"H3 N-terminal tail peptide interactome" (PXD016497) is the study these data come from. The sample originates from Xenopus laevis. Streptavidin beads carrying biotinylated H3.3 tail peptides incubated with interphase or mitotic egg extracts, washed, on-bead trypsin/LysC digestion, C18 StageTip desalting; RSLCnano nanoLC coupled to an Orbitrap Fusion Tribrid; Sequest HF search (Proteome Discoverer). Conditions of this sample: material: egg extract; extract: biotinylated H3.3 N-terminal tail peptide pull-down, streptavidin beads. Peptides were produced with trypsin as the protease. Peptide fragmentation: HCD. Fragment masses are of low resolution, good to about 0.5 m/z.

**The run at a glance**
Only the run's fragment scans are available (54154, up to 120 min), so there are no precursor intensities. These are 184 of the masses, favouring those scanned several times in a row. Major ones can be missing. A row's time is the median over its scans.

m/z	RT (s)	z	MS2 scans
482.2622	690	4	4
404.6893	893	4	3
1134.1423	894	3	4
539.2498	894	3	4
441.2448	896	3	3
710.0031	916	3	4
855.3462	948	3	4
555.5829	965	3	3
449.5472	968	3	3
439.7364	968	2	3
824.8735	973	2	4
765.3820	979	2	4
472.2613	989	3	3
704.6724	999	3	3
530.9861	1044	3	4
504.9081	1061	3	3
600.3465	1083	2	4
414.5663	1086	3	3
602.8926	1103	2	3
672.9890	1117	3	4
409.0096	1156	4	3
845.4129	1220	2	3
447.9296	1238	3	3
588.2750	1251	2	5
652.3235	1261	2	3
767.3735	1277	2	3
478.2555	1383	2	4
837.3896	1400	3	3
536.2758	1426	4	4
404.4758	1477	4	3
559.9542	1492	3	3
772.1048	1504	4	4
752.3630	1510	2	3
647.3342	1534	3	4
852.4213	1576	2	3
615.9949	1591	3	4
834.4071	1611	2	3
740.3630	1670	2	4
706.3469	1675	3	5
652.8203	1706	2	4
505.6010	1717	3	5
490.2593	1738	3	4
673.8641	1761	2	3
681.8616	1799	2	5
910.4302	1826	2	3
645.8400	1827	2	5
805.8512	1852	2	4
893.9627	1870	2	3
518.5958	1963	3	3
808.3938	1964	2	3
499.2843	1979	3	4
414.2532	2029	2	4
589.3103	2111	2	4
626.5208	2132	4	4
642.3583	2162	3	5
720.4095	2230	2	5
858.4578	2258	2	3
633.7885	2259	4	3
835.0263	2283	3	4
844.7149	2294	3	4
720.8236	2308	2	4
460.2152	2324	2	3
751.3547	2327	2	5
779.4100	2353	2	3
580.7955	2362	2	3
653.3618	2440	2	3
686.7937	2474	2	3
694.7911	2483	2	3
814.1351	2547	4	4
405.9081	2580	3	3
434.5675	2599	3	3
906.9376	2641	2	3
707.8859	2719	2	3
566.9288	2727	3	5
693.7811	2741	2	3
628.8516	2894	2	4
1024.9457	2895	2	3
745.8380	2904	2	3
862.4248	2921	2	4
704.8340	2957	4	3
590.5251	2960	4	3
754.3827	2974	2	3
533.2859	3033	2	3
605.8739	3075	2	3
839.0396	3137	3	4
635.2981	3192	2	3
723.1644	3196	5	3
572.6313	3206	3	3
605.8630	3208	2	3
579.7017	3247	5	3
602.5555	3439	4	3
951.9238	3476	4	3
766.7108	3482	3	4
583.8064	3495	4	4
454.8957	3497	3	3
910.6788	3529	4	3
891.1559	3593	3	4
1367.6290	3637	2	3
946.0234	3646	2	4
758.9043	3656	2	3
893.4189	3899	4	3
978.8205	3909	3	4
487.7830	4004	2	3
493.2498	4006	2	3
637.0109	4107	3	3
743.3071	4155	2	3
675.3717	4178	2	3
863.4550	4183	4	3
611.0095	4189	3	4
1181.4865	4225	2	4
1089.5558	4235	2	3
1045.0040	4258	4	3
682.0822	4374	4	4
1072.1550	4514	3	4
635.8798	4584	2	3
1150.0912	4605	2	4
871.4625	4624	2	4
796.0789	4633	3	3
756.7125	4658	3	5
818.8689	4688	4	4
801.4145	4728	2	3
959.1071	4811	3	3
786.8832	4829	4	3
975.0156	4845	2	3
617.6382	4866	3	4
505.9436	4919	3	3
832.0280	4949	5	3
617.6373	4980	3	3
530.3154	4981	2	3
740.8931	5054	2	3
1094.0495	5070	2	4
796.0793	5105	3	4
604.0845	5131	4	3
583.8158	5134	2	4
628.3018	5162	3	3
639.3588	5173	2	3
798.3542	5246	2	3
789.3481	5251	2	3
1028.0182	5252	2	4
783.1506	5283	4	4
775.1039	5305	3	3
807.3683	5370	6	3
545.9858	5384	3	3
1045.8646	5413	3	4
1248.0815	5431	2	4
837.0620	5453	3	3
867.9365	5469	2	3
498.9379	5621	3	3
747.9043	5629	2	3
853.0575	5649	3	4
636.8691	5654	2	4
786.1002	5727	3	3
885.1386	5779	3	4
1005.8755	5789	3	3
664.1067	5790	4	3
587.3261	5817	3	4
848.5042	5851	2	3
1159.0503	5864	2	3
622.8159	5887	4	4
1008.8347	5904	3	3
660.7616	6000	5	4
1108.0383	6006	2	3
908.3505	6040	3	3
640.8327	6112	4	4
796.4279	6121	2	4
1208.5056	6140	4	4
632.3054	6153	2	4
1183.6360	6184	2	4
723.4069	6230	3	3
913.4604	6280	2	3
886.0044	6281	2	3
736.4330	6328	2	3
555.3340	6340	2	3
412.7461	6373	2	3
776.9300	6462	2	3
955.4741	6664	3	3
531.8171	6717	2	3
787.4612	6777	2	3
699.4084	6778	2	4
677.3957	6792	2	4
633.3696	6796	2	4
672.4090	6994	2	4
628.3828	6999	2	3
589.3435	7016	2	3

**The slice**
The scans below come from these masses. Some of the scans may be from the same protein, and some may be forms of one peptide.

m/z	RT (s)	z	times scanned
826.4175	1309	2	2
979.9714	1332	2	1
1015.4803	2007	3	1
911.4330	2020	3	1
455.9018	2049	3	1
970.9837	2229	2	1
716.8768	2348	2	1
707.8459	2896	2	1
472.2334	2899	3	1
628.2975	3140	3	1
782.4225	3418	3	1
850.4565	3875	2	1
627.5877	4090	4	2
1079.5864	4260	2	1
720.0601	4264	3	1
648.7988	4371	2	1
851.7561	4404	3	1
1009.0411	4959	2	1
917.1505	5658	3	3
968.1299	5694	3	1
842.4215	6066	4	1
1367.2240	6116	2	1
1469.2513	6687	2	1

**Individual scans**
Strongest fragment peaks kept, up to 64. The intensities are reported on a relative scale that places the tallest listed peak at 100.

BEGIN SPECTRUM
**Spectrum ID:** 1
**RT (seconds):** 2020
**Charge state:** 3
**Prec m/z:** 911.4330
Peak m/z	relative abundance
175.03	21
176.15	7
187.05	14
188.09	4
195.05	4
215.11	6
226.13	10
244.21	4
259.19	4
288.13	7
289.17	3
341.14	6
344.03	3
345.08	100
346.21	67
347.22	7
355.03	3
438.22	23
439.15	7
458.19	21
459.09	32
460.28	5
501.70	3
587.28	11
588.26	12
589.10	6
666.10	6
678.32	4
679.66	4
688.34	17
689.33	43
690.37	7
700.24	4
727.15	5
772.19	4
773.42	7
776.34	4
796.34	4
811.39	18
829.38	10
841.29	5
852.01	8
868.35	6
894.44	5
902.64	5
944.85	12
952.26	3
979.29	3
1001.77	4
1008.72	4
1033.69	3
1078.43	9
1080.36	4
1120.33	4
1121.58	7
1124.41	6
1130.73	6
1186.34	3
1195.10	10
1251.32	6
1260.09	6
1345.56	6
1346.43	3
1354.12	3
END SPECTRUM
Annotated peaks: y2 +PK 244.21, y3 +P 341.14, y4 +P 438.22, y15 2+ 773.42, y19 2+ 944.85, y22 2+ +NEE 1130.73, y23 2+ +E 1195.10, b2 +TL 215.11, b3 +E 344.03, b5 +EN 587.28, y2-H2O 226.13, a2 187.05, a6 688.34, y4 13C 439.15
Candidates:
- TLEENEEGEGVEAPKPAAQEGEPPPK, probability 99%
Protein: Peptidyl-prolyl cis-trans isomerase E (XELAEV_18012641mg, A0A974DNH3)

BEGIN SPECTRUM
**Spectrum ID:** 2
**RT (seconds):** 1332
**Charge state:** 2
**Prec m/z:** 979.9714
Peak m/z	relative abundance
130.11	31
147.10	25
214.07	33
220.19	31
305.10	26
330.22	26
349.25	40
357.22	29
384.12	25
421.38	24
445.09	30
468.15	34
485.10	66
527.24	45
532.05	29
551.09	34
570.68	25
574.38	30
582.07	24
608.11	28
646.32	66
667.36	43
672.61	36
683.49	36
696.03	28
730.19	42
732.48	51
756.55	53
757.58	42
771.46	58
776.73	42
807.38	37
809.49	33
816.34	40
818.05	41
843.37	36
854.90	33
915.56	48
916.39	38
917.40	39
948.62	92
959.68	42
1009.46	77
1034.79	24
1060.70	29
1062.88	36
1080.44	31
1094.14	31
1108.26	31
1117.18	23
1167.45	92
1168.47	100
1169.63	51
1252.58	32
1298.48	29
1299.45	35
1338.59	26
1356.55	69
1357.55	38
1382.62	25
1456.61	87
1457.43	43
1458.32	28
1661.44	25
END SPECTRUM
Annotated peaks: y1 +K 147.10, y4 +VAQ 445.09, y5 +S 532.05, y8 +SST 807.38, y10 +TT 1009.46, y11 +A 1080.44, y12 +S 1167.45, y13 +M 1298.48, y15 +TG 1456.61, b2 +VN 214.07, y14-NH3 1338.59, b4-H2O 384.12, b5-H2O 485.10, y15 13C 1457.43
Candidates:
- VNSTTTGMSATTSSTSVAQK, probability 99%
Protein: Poly [ADP-ribose] polymerase (XELAEV_18019840mg, A0A974HQF0)

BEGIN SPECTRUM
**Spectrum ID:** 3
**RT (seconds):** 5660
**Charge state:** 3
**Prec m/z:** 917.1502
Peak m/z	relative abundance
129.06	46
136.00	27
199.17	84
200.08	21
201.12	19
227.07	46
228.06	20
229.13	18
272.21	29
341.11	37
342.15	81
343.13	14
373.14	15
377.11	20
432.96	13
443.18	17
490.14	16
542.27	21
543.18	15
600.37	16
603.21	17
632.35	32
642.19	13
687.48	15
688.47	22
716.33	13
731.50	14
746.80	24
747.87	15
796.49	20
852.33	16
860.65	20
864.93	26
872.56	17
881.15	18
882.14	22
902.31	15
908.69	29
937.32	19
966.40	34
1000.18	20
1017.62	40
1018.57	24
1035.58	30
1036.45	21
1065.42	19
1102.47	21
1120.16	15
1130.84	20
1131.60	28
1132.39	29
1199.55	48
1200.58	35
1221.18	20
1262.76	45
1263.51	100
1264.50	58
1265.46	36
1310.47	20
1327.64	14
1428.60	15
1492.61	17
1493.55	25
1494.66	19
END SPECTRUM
Annotated peaks: y2 +PR 272.21, y3 +T 373.14, y8 966.40, y9 +V 1065.42, y11 +PT 1263.51, y11 2+ 632.35, y13 +TQ 1492.61, y13 2+ 746.80, y14 2+ +V 796.49, y15 2+ +Q 860.65, y18 2+ +SNL 1017.62, y20 2+ +GL 1102.47, b2 +LL 227.07, b3 +D 342.15, b6 +FGG 603.21, b7 +L 716.33, y12-H2O 2+ 687.48, a2 199.17, y11 13C 1264.50
Candidates:
- LLDFGGLSNLQVTQPTVGM[+15.9949]NFKTPR, probability 99%
Protein: Small ribosomal subunit protein eS17 (XELAEV_18020741mg, A0A974HR99)

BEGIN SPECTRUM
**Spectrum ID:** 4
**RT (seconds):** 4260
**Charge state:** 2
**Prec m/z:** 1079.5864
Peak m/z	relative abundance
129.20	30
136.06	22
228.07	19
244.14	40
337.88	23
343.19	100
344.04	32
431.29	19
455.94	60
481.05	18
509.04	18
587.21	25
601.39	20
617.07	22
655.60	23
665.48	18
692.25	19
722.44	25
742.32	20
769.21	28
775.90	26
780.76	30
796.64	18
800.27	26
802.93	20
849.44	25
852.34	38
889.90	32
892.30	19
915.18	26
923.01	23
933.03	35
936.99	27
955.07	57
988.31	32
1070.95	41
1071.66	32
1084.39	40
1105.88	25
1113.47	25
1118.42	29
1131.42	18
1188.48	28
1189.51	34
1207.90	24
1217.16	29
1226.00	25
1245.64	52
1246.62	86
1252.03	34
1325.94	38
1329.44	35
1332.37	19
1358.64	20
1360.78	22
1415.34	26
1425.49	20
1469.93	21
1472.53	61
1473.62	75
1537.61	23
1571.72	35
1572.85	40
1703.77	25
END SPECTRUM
Annotated peaks: y4 431.29, y10 988.31, y12 +SL 1188.48, y13 +G 1245.64, y16 +VNI 1571.72, y17 2+ +M 852.34, b2 +NE 244.14, b3 +V 343.19, b4 +L 455.94, b5 +M 587.21, b14 1415.34, y2-H2O 228.07, b7 or y8 800.27, y14 or b13 1358.64, y15 or b15 1472.53, y16 13C 1572.85
Candidates:
- NEVLMVNIGSLSTGGRVNAVK, probability 99%
Protein: protein-synthesizing GTPase (eif2s3.L, A0A974DLL8)

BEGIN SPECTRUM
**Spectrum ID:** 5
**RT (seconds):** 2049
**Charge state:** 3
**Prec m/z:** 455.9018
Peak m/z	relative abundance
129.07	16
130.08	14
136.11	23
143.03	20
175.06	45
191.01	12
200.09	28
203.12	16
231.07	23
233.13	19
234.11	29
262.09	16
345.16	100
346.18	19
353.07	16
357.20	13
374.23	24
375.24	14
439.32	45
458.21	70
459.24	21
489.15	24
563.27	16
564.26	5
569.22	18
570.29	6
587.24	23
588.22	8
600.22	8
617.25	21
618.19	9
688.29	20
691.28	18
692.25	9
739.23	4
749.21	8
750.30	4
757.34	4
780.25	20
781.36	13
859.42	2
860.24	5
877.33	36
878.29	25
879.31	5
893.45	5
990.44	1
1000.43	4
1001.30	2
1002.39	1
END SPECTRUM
Annotated peaks: y3 +ARK 374.23, y5 +QD 617.25, y6 +Y 780.25, y8 +LP 990.44, b2 +NF 262.09, b6 749.21, y1-H2O 129.07, y3-NH3 357.20, y5-NH3 600.22, b5-NH3 569.22, a2 234.11, y7 2+ or b7 2+ 439.32, y4 or b4 489.15, y7 or b7 877.33, imm Y 136.11, b5-NH3 13C 570.29, y5 13C 618.19, b6 13C 750.30, y6 13C 781.36
Candidates:
- NFNLPYQDARK, probability 99%
Protein: ATP-binding cassette sub-family F member 1 (abcf1.L, Q66J73)

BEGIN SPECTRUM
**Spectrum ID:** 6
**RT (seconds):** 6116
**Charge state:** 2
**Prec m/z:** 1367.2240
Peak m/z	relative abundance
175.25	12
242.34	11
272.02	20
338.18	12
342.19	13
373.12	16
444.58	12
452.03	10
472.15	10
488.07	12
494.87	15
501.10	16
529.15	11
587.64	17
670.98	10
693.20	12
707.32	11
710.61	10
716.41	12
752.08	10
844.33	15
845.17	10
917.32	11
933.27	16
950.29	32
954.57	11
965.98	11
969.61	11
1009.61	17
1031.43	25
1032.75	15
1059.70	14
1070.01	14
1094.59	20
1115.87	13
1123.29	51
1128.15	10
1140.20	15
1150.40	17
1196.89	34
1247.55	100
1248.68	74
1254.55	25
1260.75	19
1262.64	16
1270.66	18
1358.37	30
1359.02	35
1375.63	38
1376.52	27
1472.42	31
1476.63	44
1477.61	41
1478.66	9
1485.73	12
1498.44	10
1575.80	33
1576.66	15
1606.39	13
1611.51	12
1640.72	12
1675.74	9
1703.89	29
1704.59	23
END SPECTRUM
Relative to scan 3, this peptide measures about 16.00 Da lighter. Shared peaks include that scan's b3, b7, y2 and y3. Moved by the same mass, divided by the ion's charge: scan 3's y8 to 950.29, y11 to 1247.55, y13 to 1476.63, y18 2+ to 1009.61, y20 2+ to 1094.59.
Annotated peaks: y1 +R 175.25, y2 +P 272.02, y3 +T 373.12, y4 +K 501.10, y8 950.29, y10 +TV 1150.40, y11 +P 1247.55, y12 +Q 1375.63, y13 +T 1476.63, y14 +V 1575.80, y15 +Q 1703.89, y17 2+ +NL 965.98, y18 2+ +S 1009.61, y20 2+ +GL 1094.59, y21 2+ +G 1123.29, y22 2+ +F 1196.89, b3 +LLD 342.19, b7 716.41, b9 +SN 917.32, y8-NH3 933.27, y9-H2O 1031.43, prec-H2O 2+ 1358.37, prec-NH3 2+ 1359.02, y11 13C 1248.68, y12 13C 1376.52, y13 13C 1477.61, y14 13C 1576.66
Candidates:
- LLDFGGLSNLQVTQPTVGMNFKTPR, probability 99%
Protein: Small ribosomal subunit protein eS17 (XELAEV_18020741mg, A0A974HR99)

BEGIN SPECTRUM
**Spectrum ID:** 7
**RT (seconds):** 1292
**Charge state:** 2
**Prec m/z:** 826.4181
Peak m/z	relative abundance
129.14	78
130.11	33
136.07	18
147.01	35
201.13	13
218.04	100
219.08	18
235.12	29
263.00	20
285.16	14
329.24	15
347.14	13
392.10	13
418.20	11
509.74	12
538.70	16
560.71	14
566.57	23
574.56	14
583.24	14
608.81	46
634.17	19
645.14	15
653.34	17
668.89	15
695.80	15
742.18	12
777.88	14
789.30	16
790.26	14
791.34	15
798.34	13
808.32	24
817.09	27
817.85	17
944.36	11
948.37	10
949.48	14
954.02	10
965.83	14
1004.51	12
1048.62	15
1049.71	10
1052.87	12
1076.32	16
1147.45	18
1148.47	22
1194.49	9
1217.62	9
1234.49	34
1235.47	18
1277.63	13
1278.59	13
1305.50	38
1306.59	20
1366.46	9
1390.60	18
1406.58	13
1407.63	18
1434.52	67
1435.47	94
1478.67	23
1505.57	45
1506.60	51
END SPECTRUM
Annotated peaks: y1 +K 147.01, y2 +A 218.04, y3 +E 347.14, y4 +A 418.20, y9 791.34, y11 2+ +RA 509.74, b2 +VY 263.00, b3 +E 392.10, b5 +EL 634.17, b6 +R 790.26, b8 +AS 948.37, b10 +GA 1076.32, b10 2+ 538.70, b11 +A 1147.45, b12 +S 1234.49, b13 +A 1305.50, b13 2+ 653.34, b14 +E 1434.52, b15 +A 1505.57, a2 235.12, a14 1406.58, imm Y 136.07, b12 13C 1235.47, b13 13C 1306.59, b15 13C 1506.60
Candidates:
- VYEELRASGAASAEAK, probability 99%
Protein: ATP-binding cassette sub-family F member 1 (abcf1.L, Q66J73)

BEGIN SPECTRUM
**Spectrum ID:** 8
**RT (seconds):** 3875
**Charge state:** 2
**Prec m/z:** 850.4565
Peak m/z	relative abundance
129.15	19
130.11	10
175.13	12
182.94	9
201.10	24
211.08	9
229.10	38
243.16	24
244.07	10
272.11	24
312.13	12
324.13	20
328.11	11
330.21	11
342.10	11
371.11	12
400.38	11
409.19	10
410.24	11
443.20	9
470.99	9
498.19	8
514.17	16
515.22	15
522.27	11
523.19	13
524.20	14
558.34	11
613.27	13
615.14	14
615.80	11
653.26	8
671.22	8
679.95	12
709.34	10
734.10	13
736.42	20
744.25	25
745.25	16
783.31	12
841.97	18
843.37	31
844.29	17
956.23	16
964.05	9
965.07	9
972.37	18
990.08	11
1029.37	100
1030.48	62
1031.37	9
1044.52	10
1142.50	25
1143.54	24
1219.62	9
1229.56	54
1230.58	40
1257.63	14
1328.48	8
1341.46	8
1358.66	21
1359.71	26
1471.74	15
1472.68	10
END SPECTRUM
Annotated peaks: y1 +R 175.13, y2 +P 272.11, y3 +K 400.38, y4 +N 514.17, y5 +V 613.27, y6 +M 744.25, y7 +V 843.37, y8 +E 972.37, y9 +G 1029.37, y10 +L 1142.50, y11 +S 1229.56, y11 2+ 615.14, y12 +E 1358.66, y12 2+ 679.95, y13 +L 1471.74, y13 2+ 736.42, b2 +EV 229.10, b3 +L 342.10, b4 +E 470.99, b5 +S 558.34, b6 +L 671.22, b9 +GEV 956.23, y12-NH3 1341.46, b2-H2O 211.08, b3-H2O 324.13, b6-H2O 653.26, a2 201.10, a4 443.20, y6 13C 745.25, y7 13C 844.29, y9 13C 1030.48, y11 13C 1230.58, y13 13C 1472.68
Candidates:
- EVLESLGEVMVNKPR, probability 99%
Protein: ATP-binding cassette sub-family F member 1 (abcf1.L, Q66J73)

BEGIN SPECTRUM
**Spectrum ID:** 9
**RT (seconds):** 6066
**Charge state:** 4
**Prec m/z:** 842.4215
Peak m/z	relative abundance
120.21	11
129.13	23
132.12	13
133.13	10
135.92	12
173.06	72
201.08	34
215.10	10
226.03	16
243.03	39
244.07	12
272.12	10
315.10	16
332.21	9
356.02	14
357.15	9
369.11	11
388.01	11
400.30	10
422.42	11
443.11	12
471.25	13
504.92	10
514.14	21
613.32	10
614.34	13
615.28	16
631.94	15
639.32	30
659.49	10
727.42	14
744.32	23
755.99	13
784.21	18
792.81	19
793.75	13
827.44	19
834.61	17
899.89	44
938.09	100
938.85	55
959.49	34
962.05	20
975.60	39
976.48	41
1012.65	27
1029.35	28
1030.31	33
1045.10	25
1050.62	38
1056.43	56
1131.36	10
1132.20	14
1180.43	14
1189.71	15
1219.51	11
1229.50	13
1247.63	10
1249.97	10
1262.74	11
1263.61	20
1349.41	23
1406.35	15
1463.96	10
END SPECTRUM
Compared with scan 8, this peptide measures about 1666.76 Da heavier. Shared peaks include that scan's y2, y3, y4, y5, y6, y9, y11 and y11 2+.
Annotated peaks: y2 +PR 272.12, y3 +K 400.30, y4 +N 514.14, y5 +V 613.32, y6 +M 744.32, y9 +GEV 1029.35, y11 +SL 1229.50, y11 2+ 615.28, y19 2+ 1131.36, y23 3+ 899.89, y24 2+ +D 1406.35, y24 3+ 938.09, y25 3+ +I 975.60, y27 3+ +NQ 1056.43, b2 +TV 201.08, b3 +N 315.10, b4 +Q 443.11, b14 2+ 834.61, a2 173.06, y7 2+ or b8 2+ 422.42, y21 2+ or b22 2+ 1262.74, imm F 120.21, imm Y 135.92
Candidates:
- TVNQIDGDFDDYKREVLESLGEVMVNKPR, probability 99%
Protein: ATP-binding cassette sub-family F member 1 (abcf1.L, Q66J73)

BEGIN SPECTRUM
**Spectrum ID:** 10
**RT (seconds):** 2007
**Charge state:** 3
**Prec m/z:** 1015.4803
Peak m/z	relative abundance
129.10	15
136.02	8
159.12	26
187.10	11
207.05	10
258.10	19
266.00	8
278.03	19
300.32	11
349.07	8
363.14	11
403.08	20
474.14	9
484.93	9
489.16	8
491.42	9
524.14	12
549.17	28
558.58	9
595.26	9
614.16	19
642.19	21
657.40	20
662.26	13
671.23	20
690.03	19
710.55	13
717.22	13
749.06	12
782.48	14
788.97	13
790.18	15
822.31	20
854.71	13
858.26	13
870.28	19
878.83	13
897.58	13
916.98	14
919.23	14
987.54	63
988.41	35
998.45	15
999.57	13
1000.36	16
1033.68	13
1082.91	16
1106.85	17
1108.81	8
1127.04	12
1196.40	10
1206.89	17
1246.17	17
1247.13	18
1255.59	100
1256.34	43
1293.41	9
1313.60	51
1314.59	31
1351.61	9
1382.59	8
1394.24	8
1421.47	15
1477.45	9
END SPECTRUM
Annotated peaks: y3 +ESK 363.14, y4 +Q 491.42, y6 +NG 662.26, y7 +Q 790.18, y12 1313.60, y12 2+ 657.40, y18 2+ 1000.36, y22 2+ 1206.89, y23 2+ +P 1255.59, b2 +SV 187.10, b3 +A 258.10, y1-H2O 129.10, y4-NH3 474.14, a2 159.12, imm Y 136.02, y12 13C 1314.59
Candidates:
- SVAYNPPQTSHTTSQMPQGQLQNGQESK with an M+1 precursor, probability 85%
Protein: PDZ and LIM domain protein 7 (pdlim7.L, A0A1L8GXV3)

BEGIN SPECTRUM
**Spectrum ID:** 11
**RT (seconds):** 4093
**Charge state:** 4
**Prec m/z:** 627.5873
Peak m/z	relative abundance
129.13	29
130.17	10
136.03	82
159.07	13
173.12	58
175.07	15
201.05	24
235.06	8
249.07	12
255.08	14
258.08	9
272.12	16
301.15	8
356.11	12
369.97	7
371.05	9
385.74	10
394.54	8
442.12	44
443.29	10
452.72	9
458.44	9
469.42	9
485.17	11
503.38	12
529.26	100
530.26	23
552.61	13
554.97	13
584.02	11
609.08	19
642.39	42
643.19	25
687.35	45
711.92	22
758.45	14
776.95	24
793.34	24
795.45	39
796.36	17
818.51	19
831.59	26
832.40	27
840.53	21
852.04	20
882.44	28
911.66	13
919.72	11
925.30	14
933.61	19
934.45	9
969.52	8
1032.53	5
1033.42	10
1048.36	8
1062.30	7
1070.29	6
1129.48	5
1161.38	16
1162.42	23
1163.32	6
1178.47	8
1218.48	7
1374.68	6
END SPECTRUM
Annotated peaks: y1 +R 175.07, y2 +P 272.12, y4 +GL 442.12, y5 +S 529.26, y6 +I 642.39, y9 +NLY 1032.53, y11 +DA 1218.48, y16 2+ 882.44, b8 832.40, b10 +ES 1048.36, b15 2+ 795.45, b16 2+ +L 852.04, b17 2+ +Y 933.61, b19 2+ +IS 1033.42, b20 2+ +G 1062.30, y2-NH3 255.08, a2 159.07, imm Y 136.03, y4 13C 443.29, y5 13C 530.26
Candidates:
- VSFARPSSESIKDANLYISGLPR, probability 99%
Protein: ELAV-like protein 1-A (elavl1-a, Q1JQ73)

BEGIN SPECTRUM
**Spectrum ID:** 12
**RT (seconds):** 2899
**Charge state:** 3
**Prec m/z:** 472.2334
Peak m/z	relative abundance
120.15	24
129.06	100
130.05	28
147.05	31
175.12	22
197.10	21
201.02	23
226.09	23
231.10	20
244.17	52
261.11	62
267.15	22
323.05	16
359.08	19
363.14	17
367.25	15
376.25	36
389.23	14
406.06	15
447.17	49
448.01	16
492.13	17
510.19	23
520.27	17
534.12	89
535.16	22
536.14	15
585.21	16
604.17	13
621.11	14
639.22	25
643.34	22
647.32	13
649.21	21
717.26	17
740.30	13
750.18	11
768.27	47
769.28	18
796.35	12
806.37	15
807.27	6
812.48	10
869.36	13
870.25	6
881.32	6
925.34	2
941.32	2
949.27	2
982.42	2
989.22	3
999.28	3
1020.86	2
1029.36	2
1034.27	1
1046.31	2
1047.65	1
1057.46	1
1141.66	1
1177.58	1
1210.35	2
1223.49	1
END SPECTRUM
Annotated peaks: y1 +K 147.05, y2 +N 261.11, y3 +D 376.25, y4 +A 447.17, y5 +S 534.12, y6 +L 647.32, b3 +KSF 363.14, b4 +F 510.19, b5 +E 639.22, b6 +E 768.27, b7 +L 881.32, b9 2+ +SA 520.27, y1-H2O 129.06, y3-NH3 359.08, b4-H2O 492.13, imm F 120.15, y4 13C 448.01, y5 13C 535.16, b6 13C 769.28
Candidates:
- KSFFEELSADNK, probability 99%
Protein: ATP-binding cassette sub-family F member 1 (abcf1.L, Q66J73)

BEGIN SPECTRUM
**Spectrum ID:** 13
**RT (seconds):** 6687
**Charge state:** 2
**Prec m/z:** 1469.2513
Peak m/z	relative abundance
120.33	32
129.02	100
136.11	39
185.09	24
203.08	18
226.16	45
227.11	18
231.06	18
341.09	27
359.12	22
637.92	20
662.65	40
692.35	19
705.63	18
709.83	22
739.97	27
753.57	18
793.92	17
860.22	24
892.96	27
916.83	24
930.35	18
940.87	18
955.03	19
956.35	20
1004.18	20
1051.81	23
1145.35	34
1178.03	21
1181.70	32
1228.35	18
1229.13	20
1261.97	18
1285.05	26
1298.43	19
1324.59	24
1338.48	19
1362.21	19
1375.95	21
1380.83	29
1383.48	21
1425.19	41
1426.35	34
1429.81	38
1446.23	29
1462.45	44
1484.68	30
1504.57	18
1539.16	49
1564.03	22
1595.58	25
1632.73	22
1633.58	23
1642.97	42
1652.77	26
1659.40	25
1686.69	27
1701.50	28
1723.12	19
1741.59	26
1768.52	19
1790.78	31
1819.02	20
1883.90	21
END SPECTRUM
Annotated peaks: nothing assigned
Candidates: unknown

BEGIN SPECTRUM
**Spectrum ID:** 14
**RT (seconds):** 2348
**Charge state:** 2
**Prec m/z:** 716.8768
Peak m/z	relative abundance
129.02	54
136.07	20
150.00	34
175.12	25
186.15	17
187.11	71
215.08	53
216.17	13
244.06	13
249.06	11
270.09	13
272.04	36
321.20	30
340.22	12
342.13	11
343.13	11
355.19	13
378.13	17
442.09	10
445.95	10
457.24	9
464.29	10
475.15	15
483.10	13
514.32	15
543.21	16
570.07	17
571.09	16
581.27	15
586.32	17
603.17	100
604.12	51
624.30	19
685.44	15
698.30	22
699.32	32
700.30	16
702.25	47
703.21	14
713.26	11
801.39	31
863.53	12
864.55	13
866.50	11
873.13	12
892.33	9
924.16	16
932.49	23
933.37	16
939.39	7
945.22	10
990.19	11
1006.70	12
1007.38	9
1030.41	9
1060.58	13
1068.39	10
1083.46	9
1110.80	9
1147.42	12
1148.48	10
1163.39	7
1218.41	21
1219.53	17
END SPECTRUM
Annotated peaks: y4 378.13, y6 +PQ 603.17, y7 +V 702.25, y8 +V 801.39, y9 +M 932.49, y10 +Q 1060.58, y11 +S 1147.42, y12 +A 1218.41, b2 +TL 215.08, y1-H2O 129.02, y2-H2O 186.15, b4-H2O 355.19, b5-H2O 483.10, b7-H2O 713.26, a2 187.11, y6 13C 604.12, y7 13C 703.21, y9 13C 933.37, y11 13C 1148.48, y12 13C 1219.53
Candidates:
- TLASQMVVPQSSGK, probability 99%
Protein: Dynein axonemal assembly factor 3 (dnaaf3, Q32NQ7)

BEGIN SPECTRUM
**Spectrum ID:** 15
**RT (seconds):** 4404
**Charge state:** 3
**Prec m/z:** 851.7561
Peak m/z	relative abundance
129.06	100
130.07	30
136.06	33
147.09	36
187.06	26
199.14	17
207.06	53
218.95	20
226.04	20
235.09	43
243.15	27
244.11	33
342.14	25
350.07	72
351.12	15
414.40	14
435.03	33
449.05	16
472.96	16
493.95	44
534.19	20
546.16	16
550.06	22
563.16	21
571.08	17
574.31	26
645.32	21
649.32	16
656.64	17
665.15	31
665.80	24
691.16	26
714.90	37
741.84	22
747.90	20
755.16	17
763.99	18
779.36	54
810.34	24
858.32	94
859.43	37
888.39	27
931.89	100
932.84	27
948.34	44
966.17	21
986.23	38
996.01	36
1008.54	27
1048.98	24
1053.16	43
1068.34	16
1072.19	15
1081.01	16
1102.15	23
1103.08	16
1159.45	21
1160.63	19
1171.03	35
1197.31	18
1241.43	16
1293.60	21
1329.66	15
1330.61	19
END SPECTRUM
Annotated peaks: y1 +K 147.09, y3 2+ +IL 187.06, y6 +GGS 574.31, y7 +A 645.32, y10 +GGV 858.32, y11 +K 986.23, y11 2+ 493.95, y12 2+ +L 550.06, y14 +DD 1329.66, y14 2+ 665.15, y15 2+ +V 714.90, y16 2+ +E 779.36, y19 2+ +PGC[+47.9847] 931.89, y20 2+ +K 996.01, y21 2+ +N 1053.16, b2 +SF 235.09, b3 +D 350.07, b4 +V 449.05, b5 +N 563.16, b6 +K 691.16, y1-H2O 129.06, y2-NH3 243.15, b5-NH3 546.16, a2 207.06, b3 13C 351.12, y10 13C 859.43
Candidates:
- SFDVNKPGC[+47.9847]EVDDLKGGVAGGSILK, probability 65%
Protein: protein-synthesizing GTPase (eif2s3.L, A0A974DLL8), if the peptide is right

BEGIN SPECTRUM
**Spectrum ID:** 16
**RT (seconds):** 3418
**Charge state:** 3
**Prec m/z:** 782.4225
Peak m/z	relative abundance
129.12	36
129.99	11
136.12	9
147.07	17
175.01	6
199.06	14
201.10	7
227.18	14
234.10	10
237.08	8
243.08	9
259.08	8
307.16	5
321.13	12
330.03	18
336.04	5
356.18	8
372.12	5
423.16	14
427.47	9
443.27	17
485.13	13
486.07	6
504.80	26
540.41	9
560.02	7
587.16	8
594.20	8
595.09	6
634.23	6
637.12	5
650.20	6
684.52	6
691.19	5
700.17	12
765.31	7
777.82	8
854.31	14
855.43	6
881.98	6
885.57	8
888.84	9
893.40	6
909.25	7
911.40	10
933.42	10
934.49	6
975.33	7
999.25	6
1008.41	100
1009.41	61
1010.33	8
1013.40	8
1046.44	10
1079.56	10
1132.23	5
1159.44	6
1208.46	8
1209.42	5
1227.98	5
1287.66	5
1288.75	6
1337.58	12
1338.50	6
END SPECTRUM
Annotated peaks: nothing assigned
Candidates: no confident match

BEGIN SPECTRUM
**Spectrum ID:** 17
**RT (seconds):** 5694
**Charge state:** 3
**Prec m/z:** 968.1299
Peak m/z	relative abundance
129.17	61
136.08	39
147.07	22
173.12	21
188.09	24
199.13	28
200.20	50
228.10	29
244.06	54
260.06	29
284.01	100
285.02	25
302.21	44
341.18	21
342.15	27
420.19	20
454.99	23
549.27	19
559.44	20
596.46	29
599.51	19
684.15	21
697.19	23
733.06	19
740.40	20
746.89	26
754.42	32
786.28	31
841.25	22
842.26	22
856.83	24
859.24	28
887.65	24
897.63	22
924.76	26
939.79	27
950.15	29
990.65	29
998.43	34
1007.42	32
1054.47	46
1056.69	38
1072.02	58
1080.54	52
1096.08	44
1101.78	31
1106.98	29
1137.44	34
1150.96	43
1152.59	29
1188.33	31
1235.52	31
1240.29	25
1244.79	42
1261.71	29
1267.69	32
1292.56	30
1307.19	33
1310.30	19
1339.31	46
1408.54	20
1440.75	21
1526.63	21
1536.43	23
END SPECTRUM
Annotated peaks: y1 +K 147.07, y4 +SSV 420.19, y5 +E 549.27, y13 1536.43, y16 2+ +TNF 950.15, y17 2+ +N 1007.42, y18 2+ +F 1080.54, y19 2+ +L 1137.44, y21 2+ +NT 1244.79, y24 2+ +TLI 1408.54, b3 +STL 302.21, b12 2+ 684.15, y1-H2O 129.17, y2-H2O 228.10, y11-NH3 1261.71
Candidates:
- STLINTLFNTNFEEQETSHFESSVK, probability 99%
Protein: Septin (septin10.L, Q4KLU9)

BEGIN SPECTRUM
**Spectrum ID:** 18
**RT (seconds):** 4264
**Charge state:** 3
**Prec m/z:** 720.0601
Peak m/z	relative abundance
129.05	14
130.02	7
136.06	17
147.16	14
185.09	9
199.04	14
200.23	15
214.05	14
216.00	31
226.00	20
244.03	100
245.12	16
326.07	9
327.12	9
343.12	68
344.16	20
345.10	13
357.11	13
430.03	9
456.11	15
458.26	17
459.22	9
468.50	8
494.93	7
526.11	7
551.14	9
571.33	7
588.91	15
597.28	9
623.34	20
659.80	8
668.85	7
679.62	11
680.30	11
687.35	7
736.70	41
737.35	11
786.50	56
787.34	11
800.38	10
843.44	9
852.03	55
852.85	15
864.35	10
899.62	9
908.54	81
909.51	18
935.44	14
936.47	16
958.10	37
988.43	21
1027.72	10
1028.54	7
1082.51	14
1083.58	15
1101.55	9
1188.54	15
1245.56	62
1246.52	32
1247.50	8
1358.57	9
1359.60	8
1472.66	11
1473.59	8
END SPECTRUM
Same neutral mass as scan 4, in a different charge state and at about the same time. The peaks in common include that scan's b2, b3, b4, y10, y12, y13 and y17 2+.
Annotated peaks: y8 800.38, y10 +ST 988.43, y10 2+ 494.93, y11 +L 1101.55, y11 2+ 551.14, y12 +S 1188.54, y13 +G 1245.56, y13 2+ 623.34, y16 2+ +VNI 786.50, y17 2+ +M 852.03, y18 2+ +L 908.54, y19 2+ +V 958.10, b2 +NE 244.03, b3 +V 343.12, b4 +L 456.11, b17 2+ 864.35, y1-H2O 129.05, y18-H2O 2+ 899.62, b2-H2O 226.00, b3-NH3 326.07, a2 216.00, b13 2+ or y14 2+ 679.62, b15 2+ or y15 2+ 736.70, b13 or y14 1358.57, y15 or b15 1472.66, y13 13C 1246.52
Candidates:
- NEVLMVNIGSLSTGGRVNAVK, probability 99%
Protein: protein-synthesizing GTPase (eif2s3.L, A0A974DLL8)

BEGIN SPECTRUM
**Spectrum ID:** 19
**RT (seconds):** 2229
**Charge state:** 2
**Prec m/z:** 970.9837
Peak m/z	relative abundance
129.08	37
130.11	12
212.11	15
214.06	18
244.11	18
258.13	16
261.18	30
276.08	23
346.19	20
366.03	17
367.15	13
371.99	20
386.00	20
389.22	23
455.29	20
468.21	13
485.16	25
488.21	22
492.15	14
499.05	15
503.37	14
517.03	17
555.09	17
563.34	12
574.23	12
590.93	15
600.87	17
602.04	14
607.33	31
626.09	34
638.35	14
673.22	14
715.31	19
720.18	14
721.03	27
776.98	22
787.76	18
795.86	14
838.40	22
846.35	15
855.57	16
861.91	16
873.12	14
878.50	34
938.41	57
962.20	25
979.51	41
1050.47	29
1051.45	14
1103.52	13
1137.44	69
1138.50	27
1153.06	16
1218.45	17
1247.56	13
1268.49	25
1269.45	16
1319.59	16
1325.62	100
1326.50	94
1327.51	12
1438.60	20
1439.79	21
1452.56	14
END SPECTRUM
Annotated peaks: y3 +AQK 346.19, y7 720.18, y9 +TG 878.50, y10 +T 979.51, y11 +A 1050.47, y12 +S 1137.44, y13 +M 1268.49, y14 +G 1325.62, y15 +I 1438.60, b2 +VN 214.06, b5 +STT 503.37, b7 +IG 673.22, y1-H2O 129.08, y2-NH3 258.13, b5-H2O 485.16, y11 13C 1051.45, y12 13C 1138.50, y13 13C 1269.45, y14 13C 1326.50, y15 13C 1439.79
Candidates:
- VNSTTIGMSATTGSTSVAQK, probability 99%
Protein: Poly [ADP-ribose] polymerase (XELAEV_18019840mg, A0A974HQF0)

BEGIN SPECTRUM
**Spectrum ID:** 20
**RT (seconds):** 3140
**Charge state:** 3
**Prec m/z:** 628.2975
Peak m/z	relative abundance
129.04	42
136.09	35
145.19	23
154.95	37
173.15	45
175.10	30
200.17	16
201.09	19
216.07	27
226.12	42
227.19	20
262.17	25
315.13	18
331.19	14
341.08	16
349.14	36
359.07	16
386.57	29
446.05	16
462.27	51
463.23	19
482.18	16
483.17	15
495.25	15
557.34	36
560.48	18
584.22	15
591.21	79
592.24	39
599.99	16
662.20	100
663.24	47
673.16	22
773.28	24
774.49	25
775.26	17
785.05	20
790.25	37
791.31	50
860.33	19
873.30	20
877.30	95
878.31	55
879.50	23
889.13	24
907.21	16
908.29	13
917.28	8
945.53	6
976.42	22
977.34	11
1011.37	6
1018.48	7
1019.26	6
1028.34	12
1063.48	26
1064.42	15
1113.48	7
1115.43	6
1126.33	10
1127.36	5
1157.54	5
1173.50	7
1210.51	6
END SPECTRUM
Annotated peaks: y1 +R 175.10, y2 +S 262.17, y3 +S 349.14, y4 +L 462.27, y5 +E 591.21, y6 +A 662.20, y7 +Q 790.25, y8 +S 877.30, y9 +V 976.42, y10 +S 1063.48, y11 +F 1210.51, y14 2+ +END 785.05, b2 +AT 173.15, b4 +AA 315.13, b7 +END 673.16, b9 +FS 907.21, y3-H2O 331.19, y7-NH3 773.28, y8-NH3 860.33, b2-H2O 154.95, b3-H2O 226.12, a2 145.19, a3 216.07, y4 13C 463.23, y5 13C 592.24, y8 13C 878.31, y9 13C 977.34, y10 13C 1064.42
Candidates:
- ATAAENDFSVSQAELSSR, probability 99%
Protein: ATP-binding cassette sub-family F member 1 (abcf1.L, Q66J73)

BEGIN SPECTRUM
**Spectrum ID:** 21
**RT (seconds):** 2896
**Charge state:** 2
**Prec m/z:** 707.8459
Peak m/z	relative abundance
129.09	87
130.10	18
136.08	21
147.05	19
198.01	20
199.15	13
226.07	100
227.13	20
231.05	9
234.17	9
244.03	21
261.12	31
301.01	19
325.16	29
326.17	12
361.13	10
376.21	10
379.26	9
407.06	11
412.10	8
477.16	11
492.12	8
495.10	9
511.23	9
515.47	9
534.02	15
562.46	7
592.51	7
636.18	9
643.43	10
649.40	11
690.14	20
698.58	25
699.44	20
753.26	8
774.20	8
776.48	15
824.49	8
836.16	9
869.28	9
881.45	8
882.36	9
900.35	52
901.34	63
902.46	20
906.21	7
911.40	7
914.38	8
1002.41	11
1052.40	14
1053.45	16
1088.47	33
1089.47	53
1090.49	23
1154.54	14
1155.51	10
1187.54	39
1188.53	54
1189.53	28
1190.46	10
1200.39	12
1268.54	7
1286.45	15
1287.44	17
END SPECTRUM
Same neutral mass as scan 12, at another charge and at about the same time. The peaks in common include scan 12's b7, y1, y2, y3 and y5.
Annotated peaks: y1 +K 147.05, y2 +N 261.12, y3 +D 376.21, y5 +SA 534.02, y7 +EL 776.48, y9 +FE 1052.40, y11 +SF 1286.45, b7 881.45, b10 +SAD 1154.54, y1-H2O 129.09, y2-NH3 244.03, b2-H2O 198.01, b4-H2O 492.12, b10 13C 1155.51
Candidates:
- KSFFEELSADNK, probability 99%
Protein: ATP-binding cassette sub-family F member 1 (abcf1.L, Q66J73)

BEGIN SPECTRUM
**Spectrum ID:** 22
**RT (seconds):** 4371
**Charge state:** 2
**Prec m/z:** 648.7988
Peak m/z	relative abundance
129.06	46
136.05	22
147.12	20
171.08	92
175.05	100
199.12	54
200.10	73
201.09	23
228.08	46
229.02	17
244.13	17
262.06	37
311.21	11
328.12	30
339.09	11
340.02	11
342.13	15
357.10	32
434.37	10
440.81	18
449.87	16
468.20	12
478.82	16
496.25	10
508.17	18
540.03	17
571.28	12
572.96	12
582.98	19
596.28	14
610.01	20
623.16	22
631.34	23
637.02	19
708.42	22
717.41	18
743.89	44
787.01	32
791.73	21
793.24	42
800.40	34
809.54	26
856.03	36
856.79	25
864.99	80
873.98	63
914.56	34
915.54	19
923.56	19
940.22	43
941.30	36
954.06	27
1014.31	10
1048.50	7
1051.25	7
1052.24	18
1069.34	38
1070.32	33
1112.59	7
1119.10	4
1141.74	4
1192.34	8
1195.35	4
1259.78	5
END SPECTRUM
Annotated peaks: y1 +R 175.05, y2 +S 262.06, y4 +MD 508.17, y5 +D 623.16, y7 +GI 793.24, y8 +F 940.22, y9 +E 1069.34, b2 +NL 228.08, b3 +E 357.10, y9-H2O 1051.25, b3-H2O 339.09, a2 200.10, y9 13C 1070.32
Candidates:
- NLEFGIDMDSR, probability 99%
Protein: ATP-binding cassette sub-family F member 1 (abcf1.L, Q66J73)

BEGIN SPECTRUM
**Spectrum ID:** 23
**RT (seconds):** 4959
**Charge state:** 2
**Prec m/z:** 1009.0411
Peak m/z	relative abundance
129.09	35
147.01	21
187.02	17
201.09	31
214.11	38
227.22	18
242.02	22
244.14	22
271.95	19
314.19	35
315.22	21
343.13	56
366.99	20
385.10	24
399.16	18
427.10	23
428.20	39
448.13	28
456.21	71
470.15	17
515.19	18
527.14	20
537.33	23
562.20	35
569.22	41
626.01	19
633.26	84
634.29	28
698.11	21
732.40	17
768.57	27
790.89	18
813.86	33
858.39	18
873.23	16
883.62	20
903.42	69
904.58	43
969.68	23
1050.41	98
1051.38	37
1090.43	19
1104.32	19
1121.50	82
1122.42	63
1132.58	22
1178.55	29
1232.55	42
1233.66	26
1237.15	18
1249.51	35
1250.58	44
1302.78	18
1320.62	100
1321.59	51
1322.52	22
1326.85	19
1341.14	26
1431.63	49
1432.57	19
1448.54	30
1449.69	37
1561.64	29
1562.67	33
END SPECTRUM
Annotated peaks: y1 +K 147.01, y4 +TSL 448.13, y5 +N 562.20, y6 +A 633.26, y7 +V 732.40, y9 +GN 903.42, y10 +F 1050.41, y11 +A 1121.50, y12 +Q 1249.51, y13 +A 1320.62, y14 +Q 1448.54, y15 +L 1561.64, b3 +AAA 214.11, b4 +E 343.13, b5 +L 456.21, b6 +L 569.22, y1-H2O 129.09, y2-H2O 242.02, y12-NH3 1232.55, a5 428.20, y6 13C 634.29, y9 13C 904.58, y10 13C 1051.38, y11 13C 1122.42, y12-NH3 13C 1233.66, y13 13C 1321.59, y15 13C 1562.67
Candidates:
- AAAELLQAQAFGNVANTSLK, probability 99%
Protein: Septin (septin10.L, Q4KLU9)

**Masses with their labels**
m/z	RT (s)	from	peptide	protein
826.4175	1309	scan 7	VYEELRASGAASAEAK	abcf1.L
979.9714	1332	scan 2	VNSTTTGMSATTSSTSVAQK	Poly [ADP-ribose] polymerase (A0A974HQF0)
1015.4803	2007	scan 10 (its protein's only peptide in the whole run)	SVAYNPPQTSHTTSQMPQGQLQNGQESK with an M+1 precursor	pdlim7.L (rests on one peptide)
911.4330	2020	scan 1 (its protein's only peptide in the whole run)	TLEENEEGEGVEAPKPAAQEGEPPPK	Peptidyl-prolyl cis-trans isomerase E (A0A974DNH3) (rests on one peptide)
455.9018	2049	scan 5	NFNLPYQDARK	abcf1.L
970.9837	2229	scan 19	VNSTTIGMSATTGSTSVAQK	Poly [ADP-ribose] polymerase (A0A974HQF0)
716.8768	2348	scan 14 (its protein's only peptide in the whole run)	TLASQMVVPQSSGK	dnaaf3 (rests on one peptide)
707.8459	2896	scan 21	KSFFEELSADNK	abcf1.L
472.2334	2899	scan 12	KSFFEELSADNK	abcf1.L
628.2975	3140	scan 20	ATAAENDFSVSQAELSSR	abcf1.L
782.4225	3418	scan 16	unknown	-
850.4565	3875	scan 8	EVLESLGEVMVNKPR	abcf1.L
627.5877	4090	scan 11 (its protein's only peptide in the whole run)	VSFARPSSESIKDANLYISGLPR	elavl1-a (rests on one peptide)
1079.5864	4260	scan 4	NEVLMVNIGSLSTGGRVNAVK	eif2s3.L
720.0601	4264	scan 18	NEVLMVNIGSLSTGGRVNAVK	eif2s3.L
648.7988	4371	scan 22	NLEFGIDMDSR	abcf1.L
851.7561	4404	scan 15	SFDVNKPGC[+47.9847]EVDDLKGGVAGGSILK (uncertain)	eif2s3.L, if the peptide is right
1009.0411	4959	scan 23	AAAELLQAQAFGNVANTSLK	septin10.L
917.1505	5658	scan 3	LLDFGGLSNLQVTQPTVGM[+15.9949]NFKTPR	Small ribosomal subunit protein eS17 (A0A974HR99)
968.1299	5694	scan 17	STLINTLFNTNFEEQETSHFESSVK	septin10.L
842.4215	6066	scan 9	TVNQIDGDFDDYKREVLESLGEVMVNKPR	abcf1.L
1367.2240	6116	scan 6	LLDFGGLSNLQVTQPTVGMNFKTPR	Small ribosomal subunit protein eS17 (A0A974HR99)
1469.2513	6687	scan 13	unknown	-

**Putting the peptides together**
- Scans 2 and 19: 2 peptides of Poly [ADP-ribose] polymerase (XELAEV_18019840mg, A0A974HQF0). These scans cover residues 501-520 and 581-600 of its 1086 residues.
- Scans 5, 7, 8, 9, 12, 20, 21 and 22: 7 peptides of ATP-binding cassette sub-family F member 1 (abcf1.L, Q66J73). These scans cover residues 36-47, 318-335, 456-471, 684-694, 755-765 and 857-885 of its 888 residues.
- Scans 17 and 23: 2 peptides of Septin (septin10.L, Q4KLU9). These scans cover residues 81-105 and 426-445 of its 452 residues.